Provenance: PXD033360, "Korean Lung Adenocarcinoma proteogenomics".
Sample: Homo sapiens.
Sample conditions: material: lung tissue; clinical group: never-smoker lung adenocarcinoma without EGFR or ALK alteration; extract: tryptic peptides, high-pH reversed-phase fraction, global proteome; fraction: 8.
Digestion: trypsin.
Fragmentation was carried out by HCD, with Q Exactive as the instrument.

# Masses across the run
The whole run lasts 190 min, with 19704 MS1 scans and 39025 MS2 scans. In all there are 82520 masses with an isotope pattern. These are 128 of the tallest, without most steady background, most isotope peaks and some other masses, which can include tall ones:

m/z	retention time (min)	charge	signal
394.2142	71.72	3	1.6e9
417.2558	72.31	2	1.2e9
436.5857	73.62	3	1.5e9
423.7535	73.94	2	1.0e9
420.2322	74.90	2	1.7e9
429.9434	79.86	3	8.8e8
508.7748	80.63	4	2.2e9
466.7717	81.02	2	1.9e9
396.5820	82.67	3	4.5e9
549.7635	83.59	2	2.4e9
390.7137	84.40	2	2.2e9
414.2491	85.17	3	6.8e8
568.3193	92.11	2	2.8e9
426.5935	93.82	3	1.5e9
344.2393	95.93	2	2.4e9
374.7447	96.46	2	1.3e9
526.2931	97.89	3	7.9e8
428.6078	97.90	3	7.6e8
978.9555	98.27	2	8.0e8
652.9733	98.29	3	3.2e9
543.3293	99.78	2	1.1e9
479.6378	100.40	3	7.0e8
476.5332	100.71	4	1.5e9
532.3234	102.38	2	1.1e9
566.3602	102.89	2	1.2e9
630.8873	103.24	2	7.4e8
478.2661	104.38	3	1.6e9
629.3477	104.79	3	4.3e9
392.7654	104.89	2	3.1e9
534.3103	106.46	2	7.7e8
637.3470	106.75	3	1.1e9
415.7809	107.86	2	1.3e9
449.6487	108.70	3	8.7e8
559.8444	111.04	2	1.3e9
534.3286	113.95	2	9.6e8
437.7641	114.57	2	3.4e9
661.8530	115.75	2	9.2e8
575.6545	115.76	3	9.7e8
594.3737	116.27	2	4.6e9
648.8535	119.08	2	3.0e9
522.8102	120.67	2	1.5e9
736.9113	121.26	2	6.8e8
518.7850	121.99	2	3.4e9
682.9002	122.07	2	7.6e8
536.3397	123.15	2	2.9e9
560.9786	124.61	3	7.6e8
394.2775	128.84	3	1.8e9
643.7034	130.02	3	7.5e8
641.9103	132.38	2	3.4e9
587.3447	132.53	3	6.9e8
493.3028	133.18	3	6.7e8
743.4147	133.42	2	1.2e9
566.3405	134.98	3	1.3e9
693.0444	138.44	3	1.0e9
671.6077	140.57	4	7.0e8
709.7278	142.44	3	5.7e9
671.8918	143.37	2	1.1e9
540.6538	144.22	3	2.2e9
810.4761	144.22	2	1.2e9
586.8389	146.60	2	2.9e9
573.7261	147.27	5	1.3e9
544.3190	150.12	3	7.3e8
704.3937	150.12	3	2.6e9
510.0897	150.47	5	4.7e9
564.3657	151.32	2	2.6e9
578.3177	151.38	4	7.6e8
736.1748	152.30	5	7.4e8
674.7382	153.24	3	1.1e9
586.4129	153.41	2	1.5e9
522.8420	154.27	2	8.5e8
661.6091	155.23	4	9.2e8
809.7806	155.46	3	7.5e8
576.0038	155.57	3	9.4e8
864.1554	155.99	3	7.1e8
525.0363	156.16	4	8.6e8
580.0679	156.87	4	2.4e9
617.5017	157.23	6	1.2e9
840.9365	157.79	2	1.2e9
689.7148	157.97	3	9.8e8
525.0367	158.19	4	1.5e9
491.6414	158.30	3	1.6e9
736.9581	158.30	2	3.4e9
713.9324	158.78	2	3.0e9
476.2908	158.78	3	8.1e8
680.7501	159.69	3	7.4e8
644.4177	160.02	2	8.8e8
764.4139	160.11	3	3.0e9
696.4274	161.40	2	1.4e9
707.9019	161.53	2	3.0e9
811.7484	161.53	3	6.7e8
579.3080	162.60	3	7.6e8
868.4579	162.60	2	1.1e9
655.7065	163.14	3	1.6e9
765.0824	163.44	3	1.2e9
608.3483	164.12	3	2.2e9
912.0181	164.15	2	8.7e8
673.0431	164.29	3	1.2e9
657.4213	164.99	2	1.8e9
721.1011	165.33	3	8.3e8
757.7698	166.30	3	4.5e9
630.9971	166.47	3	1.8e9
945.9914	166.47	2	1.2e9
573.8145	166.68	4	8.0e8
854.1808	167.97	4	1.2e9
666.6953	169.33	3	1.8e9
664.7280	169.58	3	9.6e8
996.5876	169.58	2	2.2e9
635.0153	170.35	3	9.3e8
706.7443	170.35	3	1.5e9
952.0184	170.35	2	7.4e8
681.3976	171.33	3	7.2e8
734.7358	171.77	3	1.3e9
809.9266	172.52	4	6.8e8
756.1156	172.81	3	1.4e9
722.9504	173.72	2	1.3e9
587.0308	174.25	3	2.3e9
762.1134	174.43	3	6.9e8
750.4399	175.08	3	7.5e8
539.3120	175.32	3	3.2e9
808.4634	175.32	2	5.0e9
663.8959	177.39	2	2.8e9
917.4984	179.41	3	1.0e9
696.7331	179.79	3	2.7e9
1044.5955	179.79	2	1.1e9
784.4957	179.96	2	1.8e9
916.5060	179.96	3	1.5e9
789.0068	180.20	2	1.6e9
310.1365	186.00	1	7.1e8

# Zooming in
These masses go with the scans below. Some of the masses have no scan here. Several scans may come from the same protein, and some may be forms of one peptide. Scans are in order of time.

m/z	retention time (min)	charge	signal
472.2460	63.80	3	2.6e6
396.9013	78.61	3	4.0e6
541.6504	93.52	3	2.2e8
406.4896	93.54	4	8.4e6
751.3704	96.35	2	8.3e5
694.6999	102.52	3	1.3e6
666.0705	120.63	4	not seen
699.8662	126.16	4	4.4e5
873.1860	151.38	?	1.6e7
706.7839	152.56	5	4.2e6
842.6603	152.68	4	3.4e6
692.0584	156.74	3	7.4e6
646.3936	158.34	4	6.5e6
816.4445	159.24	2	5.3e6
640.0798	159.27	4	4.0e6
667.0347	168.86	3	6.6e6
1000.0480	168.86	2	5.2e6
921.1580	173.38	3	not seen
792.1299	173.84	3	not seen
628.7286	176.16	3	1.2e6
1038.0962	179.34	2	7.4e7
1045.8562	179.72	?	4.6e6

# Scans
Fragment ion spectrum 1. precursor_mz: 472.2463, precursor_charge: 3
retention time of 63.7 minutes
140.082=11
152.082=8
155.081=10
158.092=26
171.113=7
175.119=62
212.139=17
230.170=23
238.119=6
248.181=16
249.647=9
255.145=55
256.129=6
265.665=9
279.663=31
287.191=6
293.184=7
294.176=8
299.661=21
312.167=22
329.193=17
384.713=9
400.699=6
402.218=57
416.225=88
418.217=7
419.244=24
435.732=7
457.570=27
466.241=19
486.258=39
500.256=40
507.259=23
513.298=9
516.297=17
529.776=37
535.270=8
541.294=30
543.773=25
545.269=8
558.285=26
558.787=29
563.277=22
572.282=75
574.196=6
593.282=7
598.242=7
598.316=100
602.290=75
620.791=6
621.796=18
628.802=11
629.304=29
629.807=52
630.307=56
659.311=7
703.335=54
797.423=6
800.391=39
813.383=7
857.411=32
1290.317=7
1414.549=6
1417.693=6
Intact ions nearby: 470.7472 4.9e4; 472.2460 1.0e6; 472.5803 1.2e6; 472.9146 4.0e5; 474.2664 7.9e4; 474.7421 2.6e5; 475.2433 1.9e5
Ions assigned: 175.119 [y1] | 329.193 [y3] | 416.225 [y4] | 545.269 [y5] | 602.290 [y6] | 703.335 [y7] | 800.391 [y8] | 400.699 [y8²⁺] | 857.411 [y9] | 507.259 [y10²⁺] | 287.191 [b1] | 402.218 [b2] | 279.663 [b3²⁺] | 435.732 [b7²⁺] | 500.256 [b8²⁺] | 543.773 [b9²⁺] | 572.282 [b10²⁺] | 158.092 [y1-NH3] | 255.145 [y2-NH3] | 312.167 [y3-NH3] | 541.294 [b3-NH3] | 598.316 [b4-NH3] | 299.661 [b4-NH3²⁺] | 563.277 [b10-H2O²⁺] | 466.241 [precursor-H2O³⁺] | 155.081 [int GP] | 238.119 [int GPT-H2O] | 256.129 [int GPT] | 230.170 [whole tag]
Proposed sequence: [TMT6plex]-GDRGPTGESGPR
Probability: 99%
Source protein: Macrophage scavenger receptor types I and II (MSR1, P21757)

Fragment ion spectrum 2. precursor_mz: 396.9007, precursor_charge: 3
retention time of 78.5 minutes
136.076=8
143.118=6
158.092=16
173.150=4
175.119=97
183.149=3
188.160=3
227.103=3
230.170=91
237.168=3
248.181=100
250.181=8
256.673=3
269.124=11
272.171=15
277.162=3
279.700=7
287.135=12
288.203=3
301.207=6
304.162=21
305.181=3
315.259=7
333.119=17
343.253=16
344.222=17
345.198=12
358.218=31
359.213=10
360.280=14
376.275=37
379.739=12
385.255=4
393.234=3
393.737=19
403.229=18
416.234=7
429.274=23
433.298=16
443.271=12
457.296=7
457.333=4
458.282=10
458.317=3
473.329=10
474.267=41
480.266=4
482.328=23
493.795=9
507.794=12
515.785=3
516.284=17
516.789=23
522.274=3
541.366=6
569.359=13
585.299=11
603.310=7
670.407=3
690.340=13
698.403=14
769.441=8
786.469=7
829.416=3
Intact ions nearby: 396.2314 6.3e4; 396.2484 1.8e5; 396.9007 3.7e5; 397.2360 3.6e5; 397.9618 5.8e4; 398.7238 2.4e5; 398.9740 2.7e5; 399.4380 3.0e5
Ions assigned: 175.119 [y1] | 304.162 [y2] | 403.229 [y3] | 474.267 [y4] | 603.310 [y5] | 690.340 [y6] | 343.253 [b1] | 250.181 [b2²⁺] | 358.218 [b4²⁺] | 786.469 [b5] | 393.737 [b5²⁺] | 443.271 [b6²⁺] | 507.794 [b7²⁺] | 158.092 [y1-NH3] | 287.135 [y2-NH3] | 585.299 [y5-H2O] | 829.416 [y7-NH3] | 482.328 [b2-NH3] | 569.359 [b3-NH3] | 698.403 [b4-NH3] | 769.441 [b5-NH3] | 315.259 [a1] | 230.170 [whole tag]
Proposed sequence: [TMT6plex]-LRSEAVER
Probability: 99%
Source protein: UBX domain-containing protein 6 (UBXN6, Q9BZV1)

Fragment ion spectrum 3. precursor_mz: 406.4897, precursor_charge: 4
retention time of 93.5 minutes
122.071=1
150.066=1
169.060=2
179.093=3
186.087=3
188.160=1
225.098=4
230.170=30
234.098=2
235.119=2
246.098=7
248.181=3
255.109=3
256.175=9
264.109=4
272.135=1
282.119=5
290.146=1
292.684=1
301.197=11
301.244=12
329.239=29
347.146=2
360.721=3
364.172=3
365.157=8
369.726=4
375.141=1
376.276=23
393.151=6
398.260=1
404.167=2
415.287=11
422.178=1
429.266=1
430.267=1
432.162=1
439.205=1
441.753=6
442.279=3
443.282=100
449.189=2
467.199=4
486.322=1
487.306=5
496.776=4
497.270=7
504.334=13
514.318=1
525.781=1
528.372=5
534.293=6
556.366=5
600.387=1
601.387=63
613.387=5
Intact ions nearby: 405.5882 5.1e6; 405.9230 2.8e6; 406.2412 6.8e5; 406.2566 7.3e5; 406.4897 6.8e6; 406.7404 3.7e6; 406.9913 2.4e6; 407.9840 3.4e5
Ions assigned: 376.276 [y1] | 504.334 [y2] | 601.387 [y3] | 301.197 [y3²⁺] | 369.726 [y4²⁺] | 441.753 [y6²⁺] | 534.293 [y8²⁺] | 329.239 [b1] | 443.282 [b2] | 556.366 [b3] | 613.387 [b4] | 486.322 [y2-H2O] | 487.306 [y2-NH3] | 292.684 [y3-NH3²⁺] | 496.776 [y7-H2O²⁺] | 497.270 [y7-NH3²⁺] | 525.781 [y8-NH3²⁺] | 301.244 [a1] | 415.287 [a2] | 528.372 [a3] | 186.087 [int GQ] | 225.098 [int SH] | 235.119 [int HP] | 264.109 [int GSH-H2O] | 282.119 [int GSH] | 230.170 [whole tag]
Proposed sequence: [TMT6plex]-VNIGQGSHPQK[TMT6plex]
Probability: 99%
Source protein: Filamin-B (FLNB, O75369)

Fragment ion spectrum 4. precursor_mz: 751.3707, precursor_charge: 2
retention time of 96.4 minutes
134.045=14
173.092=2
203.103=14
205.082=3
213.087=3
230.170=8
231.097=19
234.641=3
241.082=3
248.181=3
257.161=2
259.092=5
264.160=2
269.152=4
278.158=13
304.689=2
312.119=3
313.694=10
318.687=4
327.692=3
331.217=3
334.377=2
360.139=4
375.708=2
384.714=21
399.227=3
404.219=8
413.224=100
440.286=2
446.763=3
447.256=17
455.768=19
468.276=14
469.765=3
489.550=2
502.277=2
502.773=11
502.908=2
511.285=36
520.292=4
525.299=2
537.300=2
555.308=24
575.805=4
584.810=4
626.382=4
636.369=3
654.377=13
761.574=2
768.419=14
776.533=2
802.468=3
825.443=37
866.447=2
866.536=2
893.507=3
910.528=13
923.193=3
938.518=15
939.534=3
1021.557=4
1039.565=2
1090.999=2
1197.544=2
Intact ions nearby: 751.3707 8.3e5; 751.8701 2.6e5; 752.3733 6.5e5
Ions assigned: 134.045 [y1] | 205.082 [y2] | 331.217 [b1] | 468.276 [b2] | 555.308 [b3] | 654.377 [b4] | 768.419 [b5] | 825.443 [b6] | 413.224 [b6²⁺] | 938.518 [b7] | 469.765 [b7²⁺] | 1039.565 [b8] | 520.292 [b8²⁺] | 584.810 [b9²⁺] | 537.300 [b3-H2O] | 636.369 [b4-H2O] | 404.219 [b6-H2O²⁺] | 1021.557 [b8-H2O] | 511.285 [b8-H2O²⁺] | 575.805 [b9-H2O²⁺] | 440.286 [a2] | 626.382 [a4] | 910.528 [a7] | 203.103 [int TE-CO] | 213.087 [int TE-H2O] | 231.097 [int TE] | 241.082 [int EE-H2O] | 259.092 [int EE] | 360.139 [int TEE] | 230.170 [whole tag]
Proposed sequence: [TMT6plex]-THSVNGITEEAD
Probability: 99%
Source protein: Cold shock domain-containing protein E1 (CSDE1, O75534)

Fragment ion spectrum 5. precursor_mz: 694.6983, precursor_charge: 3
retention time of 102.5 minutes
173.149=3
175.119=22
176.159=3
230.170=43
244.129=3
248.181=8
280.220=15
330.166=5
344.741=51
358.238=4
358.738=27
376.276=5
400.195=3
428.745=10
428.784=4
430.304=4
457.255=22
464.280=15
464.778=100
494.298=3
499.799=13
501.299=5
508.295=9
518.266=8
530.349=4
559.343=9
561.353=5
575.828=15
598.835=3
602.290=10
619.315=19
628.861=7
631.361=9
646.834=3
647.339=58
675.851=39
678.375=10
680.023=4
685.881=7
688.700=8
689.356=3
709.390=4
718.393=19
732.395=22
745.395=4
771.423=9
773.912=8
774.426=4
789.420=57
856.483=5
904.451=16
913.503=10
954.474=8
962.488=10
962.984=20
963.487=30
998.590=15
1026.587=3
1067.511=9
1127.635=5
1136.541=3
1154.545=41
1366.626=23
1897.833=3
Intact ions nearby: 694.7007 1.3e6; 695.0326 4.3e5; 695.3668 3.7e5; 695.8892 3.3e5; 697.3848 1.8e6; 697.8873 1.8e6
Ions assigned: 175.119 [y1] | 518.266 [y4] | 619.315 [y5] | 732.395 [y6] | 789.420 [y7] | 904.451 [y8] | 1067.511 [y9] | 1154.545 [y10] | 1366.626 [y12] | 358.738 [b2²⁺] | 464.778 [b4²⁺] | 508.295 [b5²⁺] | 647.339 [b7²⁺] | 675.851 [b8²⁺] | 400.195 [y3-NH3] | 602.290 [y5-NH3] | 1136.541 [y10-H2O] | 773.912 [b10-H2O²⁺] | 688.700 [precursor-H2O³⁺] | 230.170 [whole tag]
Proposed sequence: [TMT6plex]-K[TMT6plex]EPDSYDGITTNQR
Probability: 99%
Source protein: Purine nucleoside phosphorylase LACC1 (LACC1, Q8IV20)

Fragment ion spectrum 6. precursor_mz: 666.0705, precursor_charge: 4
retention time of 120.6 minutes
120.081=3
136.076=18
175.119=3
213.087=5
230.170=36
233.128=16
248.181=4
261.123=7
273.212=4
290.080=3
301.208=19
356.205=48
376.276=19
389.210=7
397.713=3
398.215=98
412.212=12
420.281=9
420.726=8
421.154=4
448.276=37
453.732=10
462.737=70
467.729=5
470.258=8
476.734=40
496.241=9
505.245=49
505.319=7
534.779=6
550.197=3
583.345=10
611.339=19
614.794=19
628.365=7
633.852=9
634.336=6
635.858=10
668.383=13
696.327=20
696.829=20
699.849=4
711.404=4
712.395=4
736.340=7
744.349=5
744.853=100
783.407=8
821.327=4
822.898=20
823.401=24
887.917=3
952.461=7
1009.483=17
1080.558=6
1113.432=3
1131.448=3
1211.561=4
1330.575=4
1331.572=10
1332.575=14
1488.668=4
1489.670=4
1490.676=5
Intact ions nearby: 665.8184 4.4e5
Ions assigned: 376.276 [y1] | 505.319 [y2] | 668.383 [y3] | 783.407 [y4] | 470.258 [y5²⁺] | 534.779 [y6²⁺] | 614.794 [y7²⁺] | 696.327 [y8²⁺] | 744.853 [y9²⁺] | 822.898 [y11²⁺] | 301.208 [b1] | 448.276 [b2] | 611.339 [b3] | 1211.561 [y7-NH3] | 736.340 [y9-NH3²⁺] | 952.461 [b6-CH4SO] | 1009.483 [b7-CH4SO] | 273.212 [a1] | 420.281 [a2] | 583.345 [a3] | 421.154 [int PYC[Carbamidomethyl]] | 550.197 [int PYC[Carbamidomethyl]E] | 821.327 [int PYC[Carbamidomethyl]ERD] | 120.081 [immonium F] | 136.076 [immonium Y] | 230.170 [whole tag] | 696.829 [y8²⁺ isotope] | 823.401 [y11²⁺ isotope]
Proposed sequence: [TMT6plex]-AFYM[Oxidation]EEGVPYC[Carbamidomethyl]ERDYEK[TMT6plex] isolated at M+1
Probability: 90%
Source protein: PDZ and LIM domain protein 7 (PDLIM7, Q9NR12)

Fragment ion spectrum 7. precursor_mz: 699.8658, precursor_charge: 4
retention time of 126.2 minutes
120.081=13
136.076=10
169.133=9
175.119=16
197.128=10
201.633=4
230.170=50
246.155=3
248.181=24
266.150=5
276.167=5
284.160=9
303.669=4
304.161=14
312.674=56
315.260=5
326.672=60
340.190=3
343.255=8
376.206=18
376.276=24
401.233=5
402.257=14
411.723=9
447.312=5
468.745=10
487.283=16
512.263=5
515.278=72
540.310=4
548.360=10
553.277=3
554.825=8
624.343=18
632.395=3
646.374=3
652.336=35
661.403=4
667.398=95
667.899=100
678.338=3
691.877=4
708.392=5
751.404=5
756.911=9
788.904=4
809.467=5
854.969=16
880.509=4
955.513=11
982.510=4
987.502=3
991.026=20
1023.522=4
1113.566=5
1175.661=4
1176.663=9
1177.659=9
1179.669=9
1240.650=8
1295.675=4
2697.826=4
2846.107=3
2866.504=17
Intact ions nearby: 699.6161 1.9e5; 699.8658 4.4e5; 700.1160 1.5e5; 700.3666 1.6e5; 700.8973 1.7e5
Ions assigned: 175.119 [y1] | 402.257 [y3] | 201.633 [y3²⁺] | 788.904 [y14²⁺] | 987.502 [y18²⁺] | 401.233 [b2] | 515.278 [b3] | 652.336 [b4] | 326.672 [b4²⁺] | 751.404 [b5] | 376.206 [b5²⁺] | 411.723 [b6²⁺] | 468.745 [b7²⁺] | 1023.522 [b8] | 512.263 [b8²⁺] | 1113.566 [y10-NH3] | 756.911 [y14-CH4SO²⁺] | 955.513 [y18-CH4SO²⁺] | 487.283 [a3] | 624.343 [a4] | 266.150 [int SPV-H2O] | 284.160 [int SPV] | 230.170 [whole tag]
Proposed sequence: [TMT6plex]-NGNHVANSPVSIM[Oxidation]VVQSEIGDARR isolated at M+1
Probability: 85%
Source protein: Filamin-B (FLNB, O75369)

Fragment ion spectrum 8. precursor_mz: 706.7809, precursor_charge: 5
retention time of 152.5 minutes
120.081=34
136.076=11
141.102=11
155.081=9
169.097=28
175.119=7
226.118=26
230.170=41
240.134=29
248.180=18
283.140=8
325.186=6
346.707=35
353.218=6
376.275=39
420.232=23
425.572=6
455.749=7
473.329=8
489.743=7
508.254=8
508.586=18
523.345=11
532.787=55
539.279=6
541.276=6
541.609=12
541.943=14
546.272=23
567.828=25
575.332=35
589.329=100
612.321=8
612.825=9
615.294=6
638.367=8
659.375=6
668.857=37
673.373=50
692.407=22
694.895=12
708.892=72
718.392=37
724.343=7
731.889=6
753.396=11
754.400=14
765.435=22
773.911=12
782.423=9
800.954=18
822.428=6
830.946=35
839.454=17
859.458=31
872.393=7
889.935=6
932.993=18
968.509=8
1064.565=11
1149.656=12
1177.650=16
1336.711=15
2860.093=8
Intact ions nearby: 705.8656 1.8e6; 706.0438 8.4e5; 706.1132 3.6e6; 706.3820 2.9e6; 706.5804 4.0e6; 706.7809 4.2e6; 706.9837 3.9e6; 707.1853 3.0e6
Ions assigned: 376.275 [y1] | 692.407 [y3] | 346.707 [y3²⁺] | 567.828 [y7²⁺] | 1336.711 [y9] | 668.857 [y9²⁺] | 718.392 [y10²⁺] | 782.423 [y11²⁺] | 830.946 [y12²⁺] | 859.458 [y13²⁺] | 932.993 [y14²⁺] | 968.509 [y15²⁺] | 773.911 [y11-NH3²⁺] | 822.428 [y12-NH3²⁺] | 612.321 [b10-H2O²⁺] | 731.889 [b13-H2O²⁺] | 226.118 [int APG] | 240.134 [int PAA] | 283.140 [int GPQ] | 325.186 [int PQV] | 353.218 [int IPAA] | 120.081 [immonium F] | 230.170 [whole tag] | 612.825 [b10-H2O²⁺ isotope]
Proposed sequence: [TMT6plex]-RMP[Oxidation]GTDAPGIPAALAFGPQVSDTLLDC[Carbamidomethyl]RK[TMT6plex] isolated at M+1
Probability: 40%
Lower-ranked matches: [TMT6plex]-RMPGTDAP[Oxidation]GIPAALAFGPQVSDTLLDC[Carbamidomethyl]RK[TMT6plex] isolated at M+1 [30%]; [TMT6plex]-RM[Oxidation]PGTDAPGIPAALAFGPQVSDTLLDC[Carbamidomethyl]RK[TMT6plex] isolated at M+1 [15%]
Source protein: Dynactin subunit 1 (DCTN1, Q14203)

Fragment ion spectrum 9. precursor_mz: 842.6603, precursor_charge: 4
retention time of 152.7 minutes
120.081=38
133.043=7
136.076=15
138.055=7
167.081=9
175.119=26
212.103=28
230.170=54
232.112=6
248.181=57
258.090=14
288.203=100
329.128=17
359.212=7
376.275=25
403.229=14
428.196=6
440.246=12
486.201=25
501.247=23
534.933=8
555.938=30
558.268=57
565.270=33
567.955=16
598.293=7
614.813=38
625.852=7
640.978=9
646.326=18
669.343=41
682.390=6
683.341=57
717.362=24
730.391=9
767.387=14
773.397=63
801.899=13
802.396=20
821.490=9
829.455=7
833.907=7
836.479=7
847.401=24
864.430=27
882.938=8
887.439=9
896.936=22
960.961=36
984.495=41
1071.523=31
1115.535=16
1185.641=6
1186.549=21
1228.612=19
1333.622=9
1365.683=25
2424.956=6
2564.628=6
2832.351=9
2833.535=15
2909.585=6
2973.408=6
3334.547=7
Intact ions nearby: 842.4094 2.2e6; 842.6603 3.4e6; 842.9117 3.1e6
Ions assigned: 175.119 [y1] | 288.203 [y2] | 403.229 [y3] | 773.397 [y6] | 887.439 [y7] | 984.495 [y8] | 1071.523 [y9] | 1186.549 [y10] | 1333.622 [y11] | 359.212 [b1] | 646.326 [b4] | 717.362 [b5] | 864.430 [b6] | 501.247 [b7²⁺] | 1115.535 [b8] | 558.268 [b8²⁺] | 1228.612 [b9] | 614.813 [b9²⁺] | 1365.683 [b10] | 683.341 [b10²⁺] | 767.387 [b12²⁺] | 847.401 [b13²⁺] | 565.270 [b13³⁺] | 896.936 [b14²⁺] | 598.293 [b14³⁺] | 960.961 [b15²⁺] | 640.978 [b15³⁺] | 2832.351 [y24-H2O] | 212.103 [int PN] | 258.090 [int PC[Carbamidomethyl]] | 329.128 [int PAC[Carbamidomethyl]] | 428.196 [int PAC[Carbamidomethyl]V] | 486.201 [int PC[Carbamidomethyl]ID] | 669.343 [int PAC[Carbamidomethyl]VQL] | 120.081 [immonium F] | 133.043 [immonium C(cam)] | 230.170 [whole tag]
Proposed sequence: [TMT6plex]-ESAEAFHNLHPAC[Carbamidomethyl]VQLFDSPNPC[Carbamidomethyl]IDIR isolated at M+1
Probability: 99%
Source protein: Purine nucleoside phosphorylase LACC1 (LACC1, Q8IV20)

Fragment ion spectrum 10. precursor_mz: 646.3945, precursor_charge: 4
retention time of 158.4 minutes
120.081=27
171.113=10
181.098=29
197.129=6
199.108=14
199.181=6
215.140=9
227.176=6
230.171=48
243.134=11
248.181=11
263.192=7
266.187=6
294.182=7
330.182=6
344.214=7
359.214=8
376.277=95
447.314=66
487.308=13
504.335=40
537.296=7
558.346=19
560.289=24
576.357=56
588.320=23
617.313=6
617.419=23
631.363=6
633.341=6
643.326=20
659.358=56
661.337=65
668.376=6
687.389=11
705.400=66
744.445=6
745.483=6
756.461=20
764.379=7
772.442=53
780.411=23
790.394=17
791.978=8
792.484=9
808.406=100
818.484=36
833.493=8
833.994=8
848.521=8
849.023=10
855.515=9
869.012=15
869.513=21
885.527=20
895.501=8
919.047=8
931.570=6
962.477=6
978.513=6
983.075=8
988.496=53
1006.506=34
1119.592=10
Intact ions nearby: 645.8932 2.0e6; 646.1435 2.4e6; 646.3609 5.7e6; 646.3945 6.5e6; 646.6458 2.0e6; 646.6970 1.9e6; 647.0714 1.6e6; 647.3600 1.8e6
Ions assigned: 376.277 [y1] | 504.335 [y2] | 617.419 [y3] | 745.483 [y4] | 756.461 [y11²⁺] | 791.978 [y12²⁺] | 848.521 [y13²⁺] | 359.214 [b1] | 588.320 [b3] | 659.358 [b4] | 772.442 [b5] | 885.527 [b6] | 833.493 [b13²⁺] | 869.012 [b14²⁺] | 487.308 [y2-NH3] | 631.363 [a4] | 744.445 [a5] | 668.376 [int PTRELA] | 230.171 [whole tag] | 792.484 [y12²⁺ isotope] | 833.994 [b13²⁺ isotope] | 849.023 [y13²⁺ isotope] | 869.513 [b14²⁺ isotope]
Proposed sequence: [TMT6plex]-ETQALILAPTRELAVQIQK[TMT6plex] isolated at M+2
Probability: 99%
Source protein: Eukaryotic initiation factor 4A-III (EIF4A3, P38919)

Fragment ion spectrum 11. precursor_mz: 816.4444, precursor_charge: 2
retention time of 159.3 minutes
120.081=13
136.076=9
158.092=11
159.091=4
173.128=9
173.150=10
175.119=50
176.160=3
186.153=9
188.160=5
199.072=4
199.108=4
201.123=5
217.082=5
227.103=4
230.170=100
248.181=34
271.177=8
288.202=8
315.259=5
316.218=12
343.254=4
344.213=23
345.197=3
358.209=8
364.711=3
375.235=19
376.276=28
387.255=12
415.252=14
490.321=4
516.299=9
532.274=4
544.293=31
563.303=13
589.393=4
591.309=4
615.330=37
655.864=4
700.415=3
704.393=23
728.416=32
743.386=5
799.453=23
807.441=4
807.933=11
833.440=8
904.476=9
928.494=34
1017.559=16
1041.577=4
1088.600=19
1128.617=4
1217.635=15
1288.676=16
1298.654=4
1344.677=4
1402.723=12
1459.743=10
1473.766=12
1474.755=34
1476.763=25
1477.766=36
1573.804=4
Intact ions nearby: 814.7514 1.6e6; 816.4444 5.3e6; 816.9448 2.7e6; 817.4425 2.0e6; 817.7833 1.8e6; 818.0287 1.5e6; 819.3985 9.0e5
Ions assigned: 175.119 [y1] | 288.202 [y2] | 375.235 [y3] | 591.309 [y5] | 704.393 [y6] | 833.440 [y7] | 904.476 [y8] | 1017.559 [y9] | 1088.600 [y10] | 1217.635 [y11] | 1288.676 [y12] | 344.213 [b1] | 415.252 [b2] | 544.293 [b3] | 615.330 [b4] | 728.416 [b5] | 799.453 [b6] | 928.494 [b7] | 1041.577 [b8] | 1128.617 [b9] | 1344.677 [b11] | 158.092 [y1-NH3] | 271.177 [y2-NH3] | 358.209 [y3-NH3] | 316.218 [a1] | 387.255 [a2] | 516.299 [a3] | 700.415 [a5] | 807.441 [precursor-H2O²⁺] | 807.933 [precursor-NH3²⁺] | 173.128 [int LS-CO] | 199.072 [int SE-H2O] | 201.123 [int LS] | 217.082 [int SE] | 230.170 [whole tag]
Proposed sequence: [TMT6plex]-NAEALAELSESLR
Probability: 99%
Source protein: Probable E3 ubiquitin-protein ligase IRF2BPL (IRF2BPL, Q9H1B7)

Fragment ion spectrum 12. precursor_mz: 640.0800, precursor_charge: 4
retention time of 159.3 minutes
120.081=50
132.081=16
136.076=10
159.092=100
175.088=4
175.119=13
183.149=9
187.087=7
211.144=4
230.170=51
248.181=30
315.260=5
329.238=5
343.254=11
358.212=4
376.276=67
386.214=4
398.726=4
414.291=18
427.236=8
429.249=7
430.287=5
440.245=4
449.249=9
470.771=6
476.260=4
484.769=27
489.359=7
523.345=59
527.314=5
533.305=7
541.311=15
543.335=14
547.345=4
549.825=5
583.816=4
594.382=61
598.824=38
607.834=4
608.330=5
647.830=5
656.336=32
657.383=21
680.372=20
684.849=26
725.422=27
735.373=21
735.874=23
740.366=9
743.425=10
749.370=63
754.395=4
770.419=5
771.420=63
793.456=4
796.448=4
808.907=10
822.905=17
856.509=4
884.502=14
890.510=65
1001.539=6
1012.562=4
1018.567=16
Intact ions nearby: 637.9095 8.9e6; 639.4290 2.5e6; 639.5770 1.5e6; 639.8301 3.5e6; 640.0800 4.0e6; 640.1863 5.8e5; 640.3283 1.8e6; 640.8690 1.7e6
Ions assigned: 376.276 [y1] | 523.345 [y2] | 594.382 [y3] | 725.422 [y4] | 796.448 [b4] | 398.726 [b4²⁺] | 449.249 [b5²⁺] | 484.769 [b6²⁺] | 541.311 [b7²⁺] | 598.824 [b8²⁺] | 656.336 [b9²⁺] | 684.849 [b10²⁺] | 749.370 [b11²⁺] | 822.905 [b12²⁺] | 440.245 [b5-H2O²⁺] | 476.260 [b6-NH3²⁺] | 647.830 [b9-NH3²⁺] | 740.366 [b11-H2O²⁺] | 120.081 [immonium F] | 159.092 [immonium W] | 230.170 [whole tag]
Proposed sequence: [TMT6plex]-RLC[Carbamidomethyl]HTALDDGEFWMAFK[TMT6plex] isolated at M+2
Probability: 99%
Source protein: Calpain-9 (CAPN9, O14815)

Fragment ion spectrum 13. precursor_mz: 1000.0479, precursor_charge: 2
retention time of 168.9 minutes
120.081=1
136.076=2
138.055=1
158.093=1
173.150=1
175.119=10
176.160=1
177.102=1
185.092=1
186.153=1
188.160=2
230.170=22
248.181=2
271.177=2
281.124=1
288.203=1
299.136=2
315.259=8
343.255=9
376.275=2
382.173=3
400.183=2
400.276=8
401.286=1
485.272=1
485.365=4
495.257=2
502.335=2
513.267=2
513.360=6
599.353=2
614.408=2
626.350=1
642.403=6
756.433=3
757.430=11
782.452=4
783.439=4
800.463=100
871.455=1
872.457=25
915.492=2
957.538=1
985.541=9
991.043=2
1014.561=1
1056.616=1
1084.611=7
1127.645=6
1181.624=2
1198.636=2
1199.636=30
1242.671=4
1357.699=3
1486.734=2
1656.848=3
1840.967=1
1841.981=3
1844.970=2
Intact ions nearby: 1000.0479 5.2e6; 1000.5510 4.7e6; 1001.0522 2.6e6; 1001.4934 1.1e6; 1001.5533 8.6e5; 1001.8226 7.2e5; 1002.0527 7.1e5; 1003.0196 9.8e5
Ions assigned: 175.119 [y1] | 288.203 [y2] | 401.286 [y3] | 502.335 [y4] | 800.463 [y7] | 915.492 [y8] | 1014.561 [y9] | 1127.645 [y10] | 1242.671 [y11] | 1357.699 [y12] | 1486.734 [y13] | 1656.848 [y15] | 343.255 [b1] | 400.276 [b2] | 513.360 [b3] | 642.403 [b4] | 757.430 [b5] | 872.457 [b6] | 985.541 [b7] | 1084.611 [b8] | 1199.636 [b9] | 158.093 [y1-NH3] | 271.177 [y2-NH3] | 599.353 [y5-NH3] | 782.452 [y7-H2O] | 783.439 [y7-NH3] | 1181.624 [b9-H2O] | 315.259 [a1] | 485.365 [a3] | 614.408 [a4] | 1056.616 [a8] | 991.043 [precursor-H2O²⁺] | 185.092 [int PS] | 281.124 [int PSN-H2O] | 299.136 [int PSN] | 400.183 [int PSNT] | 513.267 [int PSNTL] | 626.350 [int PSNTLL] | 230.170 [whole tag]
Proposed sequence: [TMT6plex]-LGLEDDIVDPSNTLLR
Probability: 99%
Source protein: FYVE, RhoGEF and PH domain-containing protein 2 (FGD2, Q7Z6J4)

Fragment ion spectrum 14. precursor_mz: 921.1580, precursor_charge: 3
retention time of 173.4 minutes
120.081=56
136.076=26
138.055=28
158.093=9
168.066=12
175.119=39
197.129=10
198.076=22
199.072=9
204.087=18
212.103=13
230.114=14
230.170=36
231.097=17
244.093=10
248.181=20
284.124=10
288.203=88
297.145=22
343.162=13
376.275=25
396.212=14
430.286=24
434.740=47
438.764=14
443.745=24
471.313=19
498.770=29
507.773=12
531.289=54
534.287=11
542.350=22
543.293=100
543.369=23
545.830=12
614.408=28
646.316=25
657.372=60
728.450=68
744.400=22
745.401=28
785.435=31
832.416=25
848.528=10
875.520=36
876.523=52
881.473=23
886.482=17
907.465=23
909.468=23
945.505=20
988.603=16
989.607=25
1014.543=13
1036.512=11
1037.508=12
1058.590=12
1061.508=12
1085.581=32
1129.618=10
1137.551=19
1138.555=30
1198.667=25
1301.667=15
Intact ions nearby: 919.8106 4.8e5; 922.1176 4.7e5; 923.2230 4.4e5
Ions assigned: 175.119 [y1] | 288.203 [y2] | 531.289 [y5] | 646.316 [y6] | 832.416 [y8] | 945.505 [y9] | 1058.590 [y10] | 1129.618 [y11] | 1301.667 [y13] | 471.313 [b3] | 542.350 [b4] | 657.372 [b5] | 785.435 [b6] | 886.482 [b7] | 1014.543 [b8] | 1085.581 [b9] | 1198.667 [b10] | 158.093 [y1-NH3] | 244.093 [int GDA] | 343.162 [int VGDA] | 136.076 [immonium Y] | 230.170 [whole tag]
Proposed sequence: [TMT6plex]-GLAADQTQALYVGDAILSVN[Deamidated]GADLR
Probability: 98%
Source protein: Beta-1-syntrophin (SNTB1, Q13884)

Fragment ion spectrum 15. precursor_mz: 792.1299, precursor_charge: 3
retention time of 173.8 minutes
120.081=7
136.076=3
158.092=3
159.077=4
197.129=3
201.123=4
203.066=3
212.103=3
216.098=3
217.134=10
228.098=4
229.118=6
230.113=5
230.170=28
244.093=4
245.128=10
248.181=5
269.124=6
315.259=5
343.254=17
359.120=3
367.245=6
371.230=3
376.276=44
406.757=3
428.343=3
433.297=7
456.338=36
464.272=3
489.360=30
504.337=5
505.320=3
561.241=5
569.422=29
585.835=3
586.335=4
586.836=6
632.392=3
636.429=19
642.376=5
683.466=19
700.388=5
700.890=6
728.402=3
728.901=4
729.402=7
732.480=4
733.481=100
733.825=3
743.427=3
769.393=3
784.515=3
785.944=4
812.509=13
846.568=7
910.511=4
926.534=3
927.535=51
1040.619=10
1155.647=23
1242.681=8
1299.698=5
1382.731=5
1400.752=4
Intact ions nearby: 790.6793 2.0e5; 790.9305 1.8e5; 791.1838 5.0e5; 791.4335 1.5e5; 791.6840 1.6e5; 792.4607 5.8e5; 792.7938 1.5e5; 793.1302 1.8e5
Ions assigned: 376.276 [y1] | 489.360 [y2] | 636.429 [y3] | 733.481 [y4] | 367.245 [y4²⁺] | 846.568 [y5] | 343.254 [b1] | 456.338 [b2] | 569.422 [b3] | 683.466 [b4] | 812.509 [b5] | 927.535 [b6] | 1040.619 [b7] | 1155.647 [b8] | 1242.681 [b9] | 1299.698 [b10] | 1400.752 [b11] | 910.511 [b6-NH3] | 1382.731 [b11-H2O] | 315.259 [a1] | 428.343 [a2] | 784.515 [a5] | 159.077 [int GT] | 201.123 [int DL-CO] | 203.066 [int DS] | 212.103 [int TQ-H2O] | 216.098 [int NE-CO] | 217.134 [int PF-CO] | 229.118 [int DL] | 230.113 [int TQ] | 244.093 [int NE] | 245.128 [int PF] | 359.120 [int NED] | 120.081 [immonium F] | 230.170 [whole tag]
Proposed sequence: [TMT6plex]-LIINEDLDSGTQIPFIK[TMT6plex]
Probability: 90%
Source protein: Cotranscriptional regulator ARB2A (ARB2A, Q8WUF8)

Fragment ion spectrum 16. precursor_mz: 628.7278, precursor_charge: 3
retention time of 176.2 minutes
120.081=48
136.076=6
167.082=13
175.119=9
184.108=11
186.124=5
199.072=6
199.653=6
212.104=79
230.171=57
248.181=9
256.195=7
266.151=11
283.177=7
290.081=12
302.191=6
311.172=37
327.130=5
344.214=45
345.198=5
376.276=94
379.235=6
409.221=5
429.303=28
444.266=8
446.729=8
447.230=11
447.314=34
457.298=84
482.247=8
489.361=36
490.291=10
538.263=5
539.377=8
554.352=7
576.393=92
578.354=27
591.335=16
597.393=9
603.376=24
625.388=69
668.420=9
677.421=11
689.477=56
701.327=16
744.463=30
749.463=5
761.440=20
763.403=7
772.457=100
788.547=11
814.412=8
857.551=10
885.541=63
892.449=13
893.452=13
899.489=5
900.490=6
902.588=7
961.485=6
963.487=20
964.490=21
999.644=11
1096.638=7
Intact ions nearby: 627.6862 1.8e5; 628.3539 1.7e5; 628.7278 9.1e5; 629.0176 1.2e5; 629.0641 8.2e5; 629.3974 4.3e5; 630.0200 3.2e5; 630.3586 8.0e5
Ions assigned: 376.276 [y1] | 489.361 [y2] | 576.393 [y3] | 689.477 [y4] | 788.547 [y5] | 902.588 [y6] | 999.644 [y7] | 344.214 [b1] | 457.298 [b2] | 554.352 [b3] | 625.388 [b4] | 772.457 [b5] | 885.541 [b6] | 1096.638 [b8] | 429.303 [a2] | 597.393 [a4] | 744.463 [a5] | 857.551 [a6] | 184.108 [int PN-CO] | 212.104 [int PN] | 311.172 [int PNV] | 120.081 [immonium F] | 230.171 [whole tag]
Proposed sequence: [TMT6plex]-NIPAFLPNVLSLK[TMT6plex]
Probability: 99%
Source protein: Lysine-specific demethylase 5A (KDM5A, P29375)

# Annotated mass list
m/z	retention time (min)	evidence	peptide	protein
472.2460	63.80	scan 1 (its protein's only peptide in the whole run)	[TMT6plex]-GDRGPTGESGPR	MSR1 (rests on one peptide)
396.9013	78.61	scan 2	[TMT6plex]-LRSEAVER	UBXN6
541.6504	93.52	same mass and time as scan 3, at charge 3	[TMT6plex]-VNIGQGSHPQK[TMT6plex]	FLNB
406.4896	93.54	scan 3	[TMT6plex]-VNIGQGSHPQK[TMT6plex]	FLNB
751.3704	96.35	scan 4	[TMT6plex]-THSVNGITEEAD	CSDE1
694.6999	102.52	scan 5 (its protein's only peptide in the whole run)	[TMT6plex]-K[TMT6plex]EPDSYDGITTNQR	LACC1 (rests on one peptide)
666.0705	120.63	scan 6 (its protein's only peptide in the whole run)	[TMT6plex]-AFYM[Oxidation]EEGVPYC[Carbamidomethyl]ERDYEK[TMT6plex] isolated at M+1	PDLIM7 (rests on one peptide)
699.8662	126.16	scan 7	[TMT6plex]-NGNHVANSPVSIM[Oxidation]VVQSEIGDARR isolated at M+1	FLNB
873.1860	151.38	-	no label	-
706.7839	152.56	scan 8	[TMT6plex]-RMP[Oxidation]GTDAPGIPAALAFGPQVSDTLLDC[Carbamidomethyl]RK[TMT6plex] isolated at M+1 (site uncertain)	DCTN1
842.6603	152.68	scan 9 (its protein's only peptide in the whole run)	[TMT6plex]-ESAEAFHNLHPAC[Carbamidomethyl]VQLFDSPNPC[Carbamidomethyl]IDIR isolated at M+1	LACC1 (rests on one peptide)
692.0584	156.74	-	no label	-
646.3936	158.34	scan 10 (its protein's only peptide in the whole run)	[TMT6plex]-ETQALILAPTRELAVQIQK[TMT6plex] isolated at M+2	EIF4A3 (rests on one peptide)
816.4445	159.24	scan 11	[TMT6plex]-NAEALAELSESLR	IRF2BPL
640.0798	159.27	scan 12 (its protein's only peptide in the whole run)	[TMT6plex]-RLC[Carbamidomethyl]HTALDDGEFWMAFK[TMT6plex] isolated at M+2	CAPN9 (rests on one peptide)
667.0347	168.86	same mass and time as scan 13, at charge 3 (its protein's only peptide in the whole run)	[TMT6plex]-LGLEDDIVDPSNTLLR	FGD2 (rests on one peptide)
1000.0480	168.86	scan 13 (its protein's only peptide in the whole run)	[TMT6plex]-LGLEDDIVDPSNTLLR	FGD2 (rests on one peptide)
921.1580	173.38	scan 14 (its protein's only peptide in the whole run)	[TMT6plex]-GLAADQTQALYVGDAILSVN[Deamidated]GADLR	SNTB1 (rests on one peptide)
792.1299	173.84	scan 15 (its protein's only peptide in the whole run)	[TMT6plex]-LIINEDLDSGTQIPFIK[TMT6plex]	ARB2A (rests on one peptide)
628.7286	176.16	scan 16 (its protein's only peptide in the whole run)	[TMT6plex]-NIPAFLPNVLSLK[TMT6plex]	KDM5A (rests on one peptide)
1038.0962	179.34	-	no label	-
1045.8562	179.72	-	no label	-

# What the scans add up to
- Scans 3 and 7: 2 peptides of Filamin-B (FLNB, O75369). These scans cover residues 734-744 and 1981-2004 of its 2602 residues.
- Scans 5 and 9: 2 peptides of Purine nucleoside phosphorylase LACC1 (LACC1, Q8IV20). These scans cover residues 260-273 and 348-374 of its 430 residues.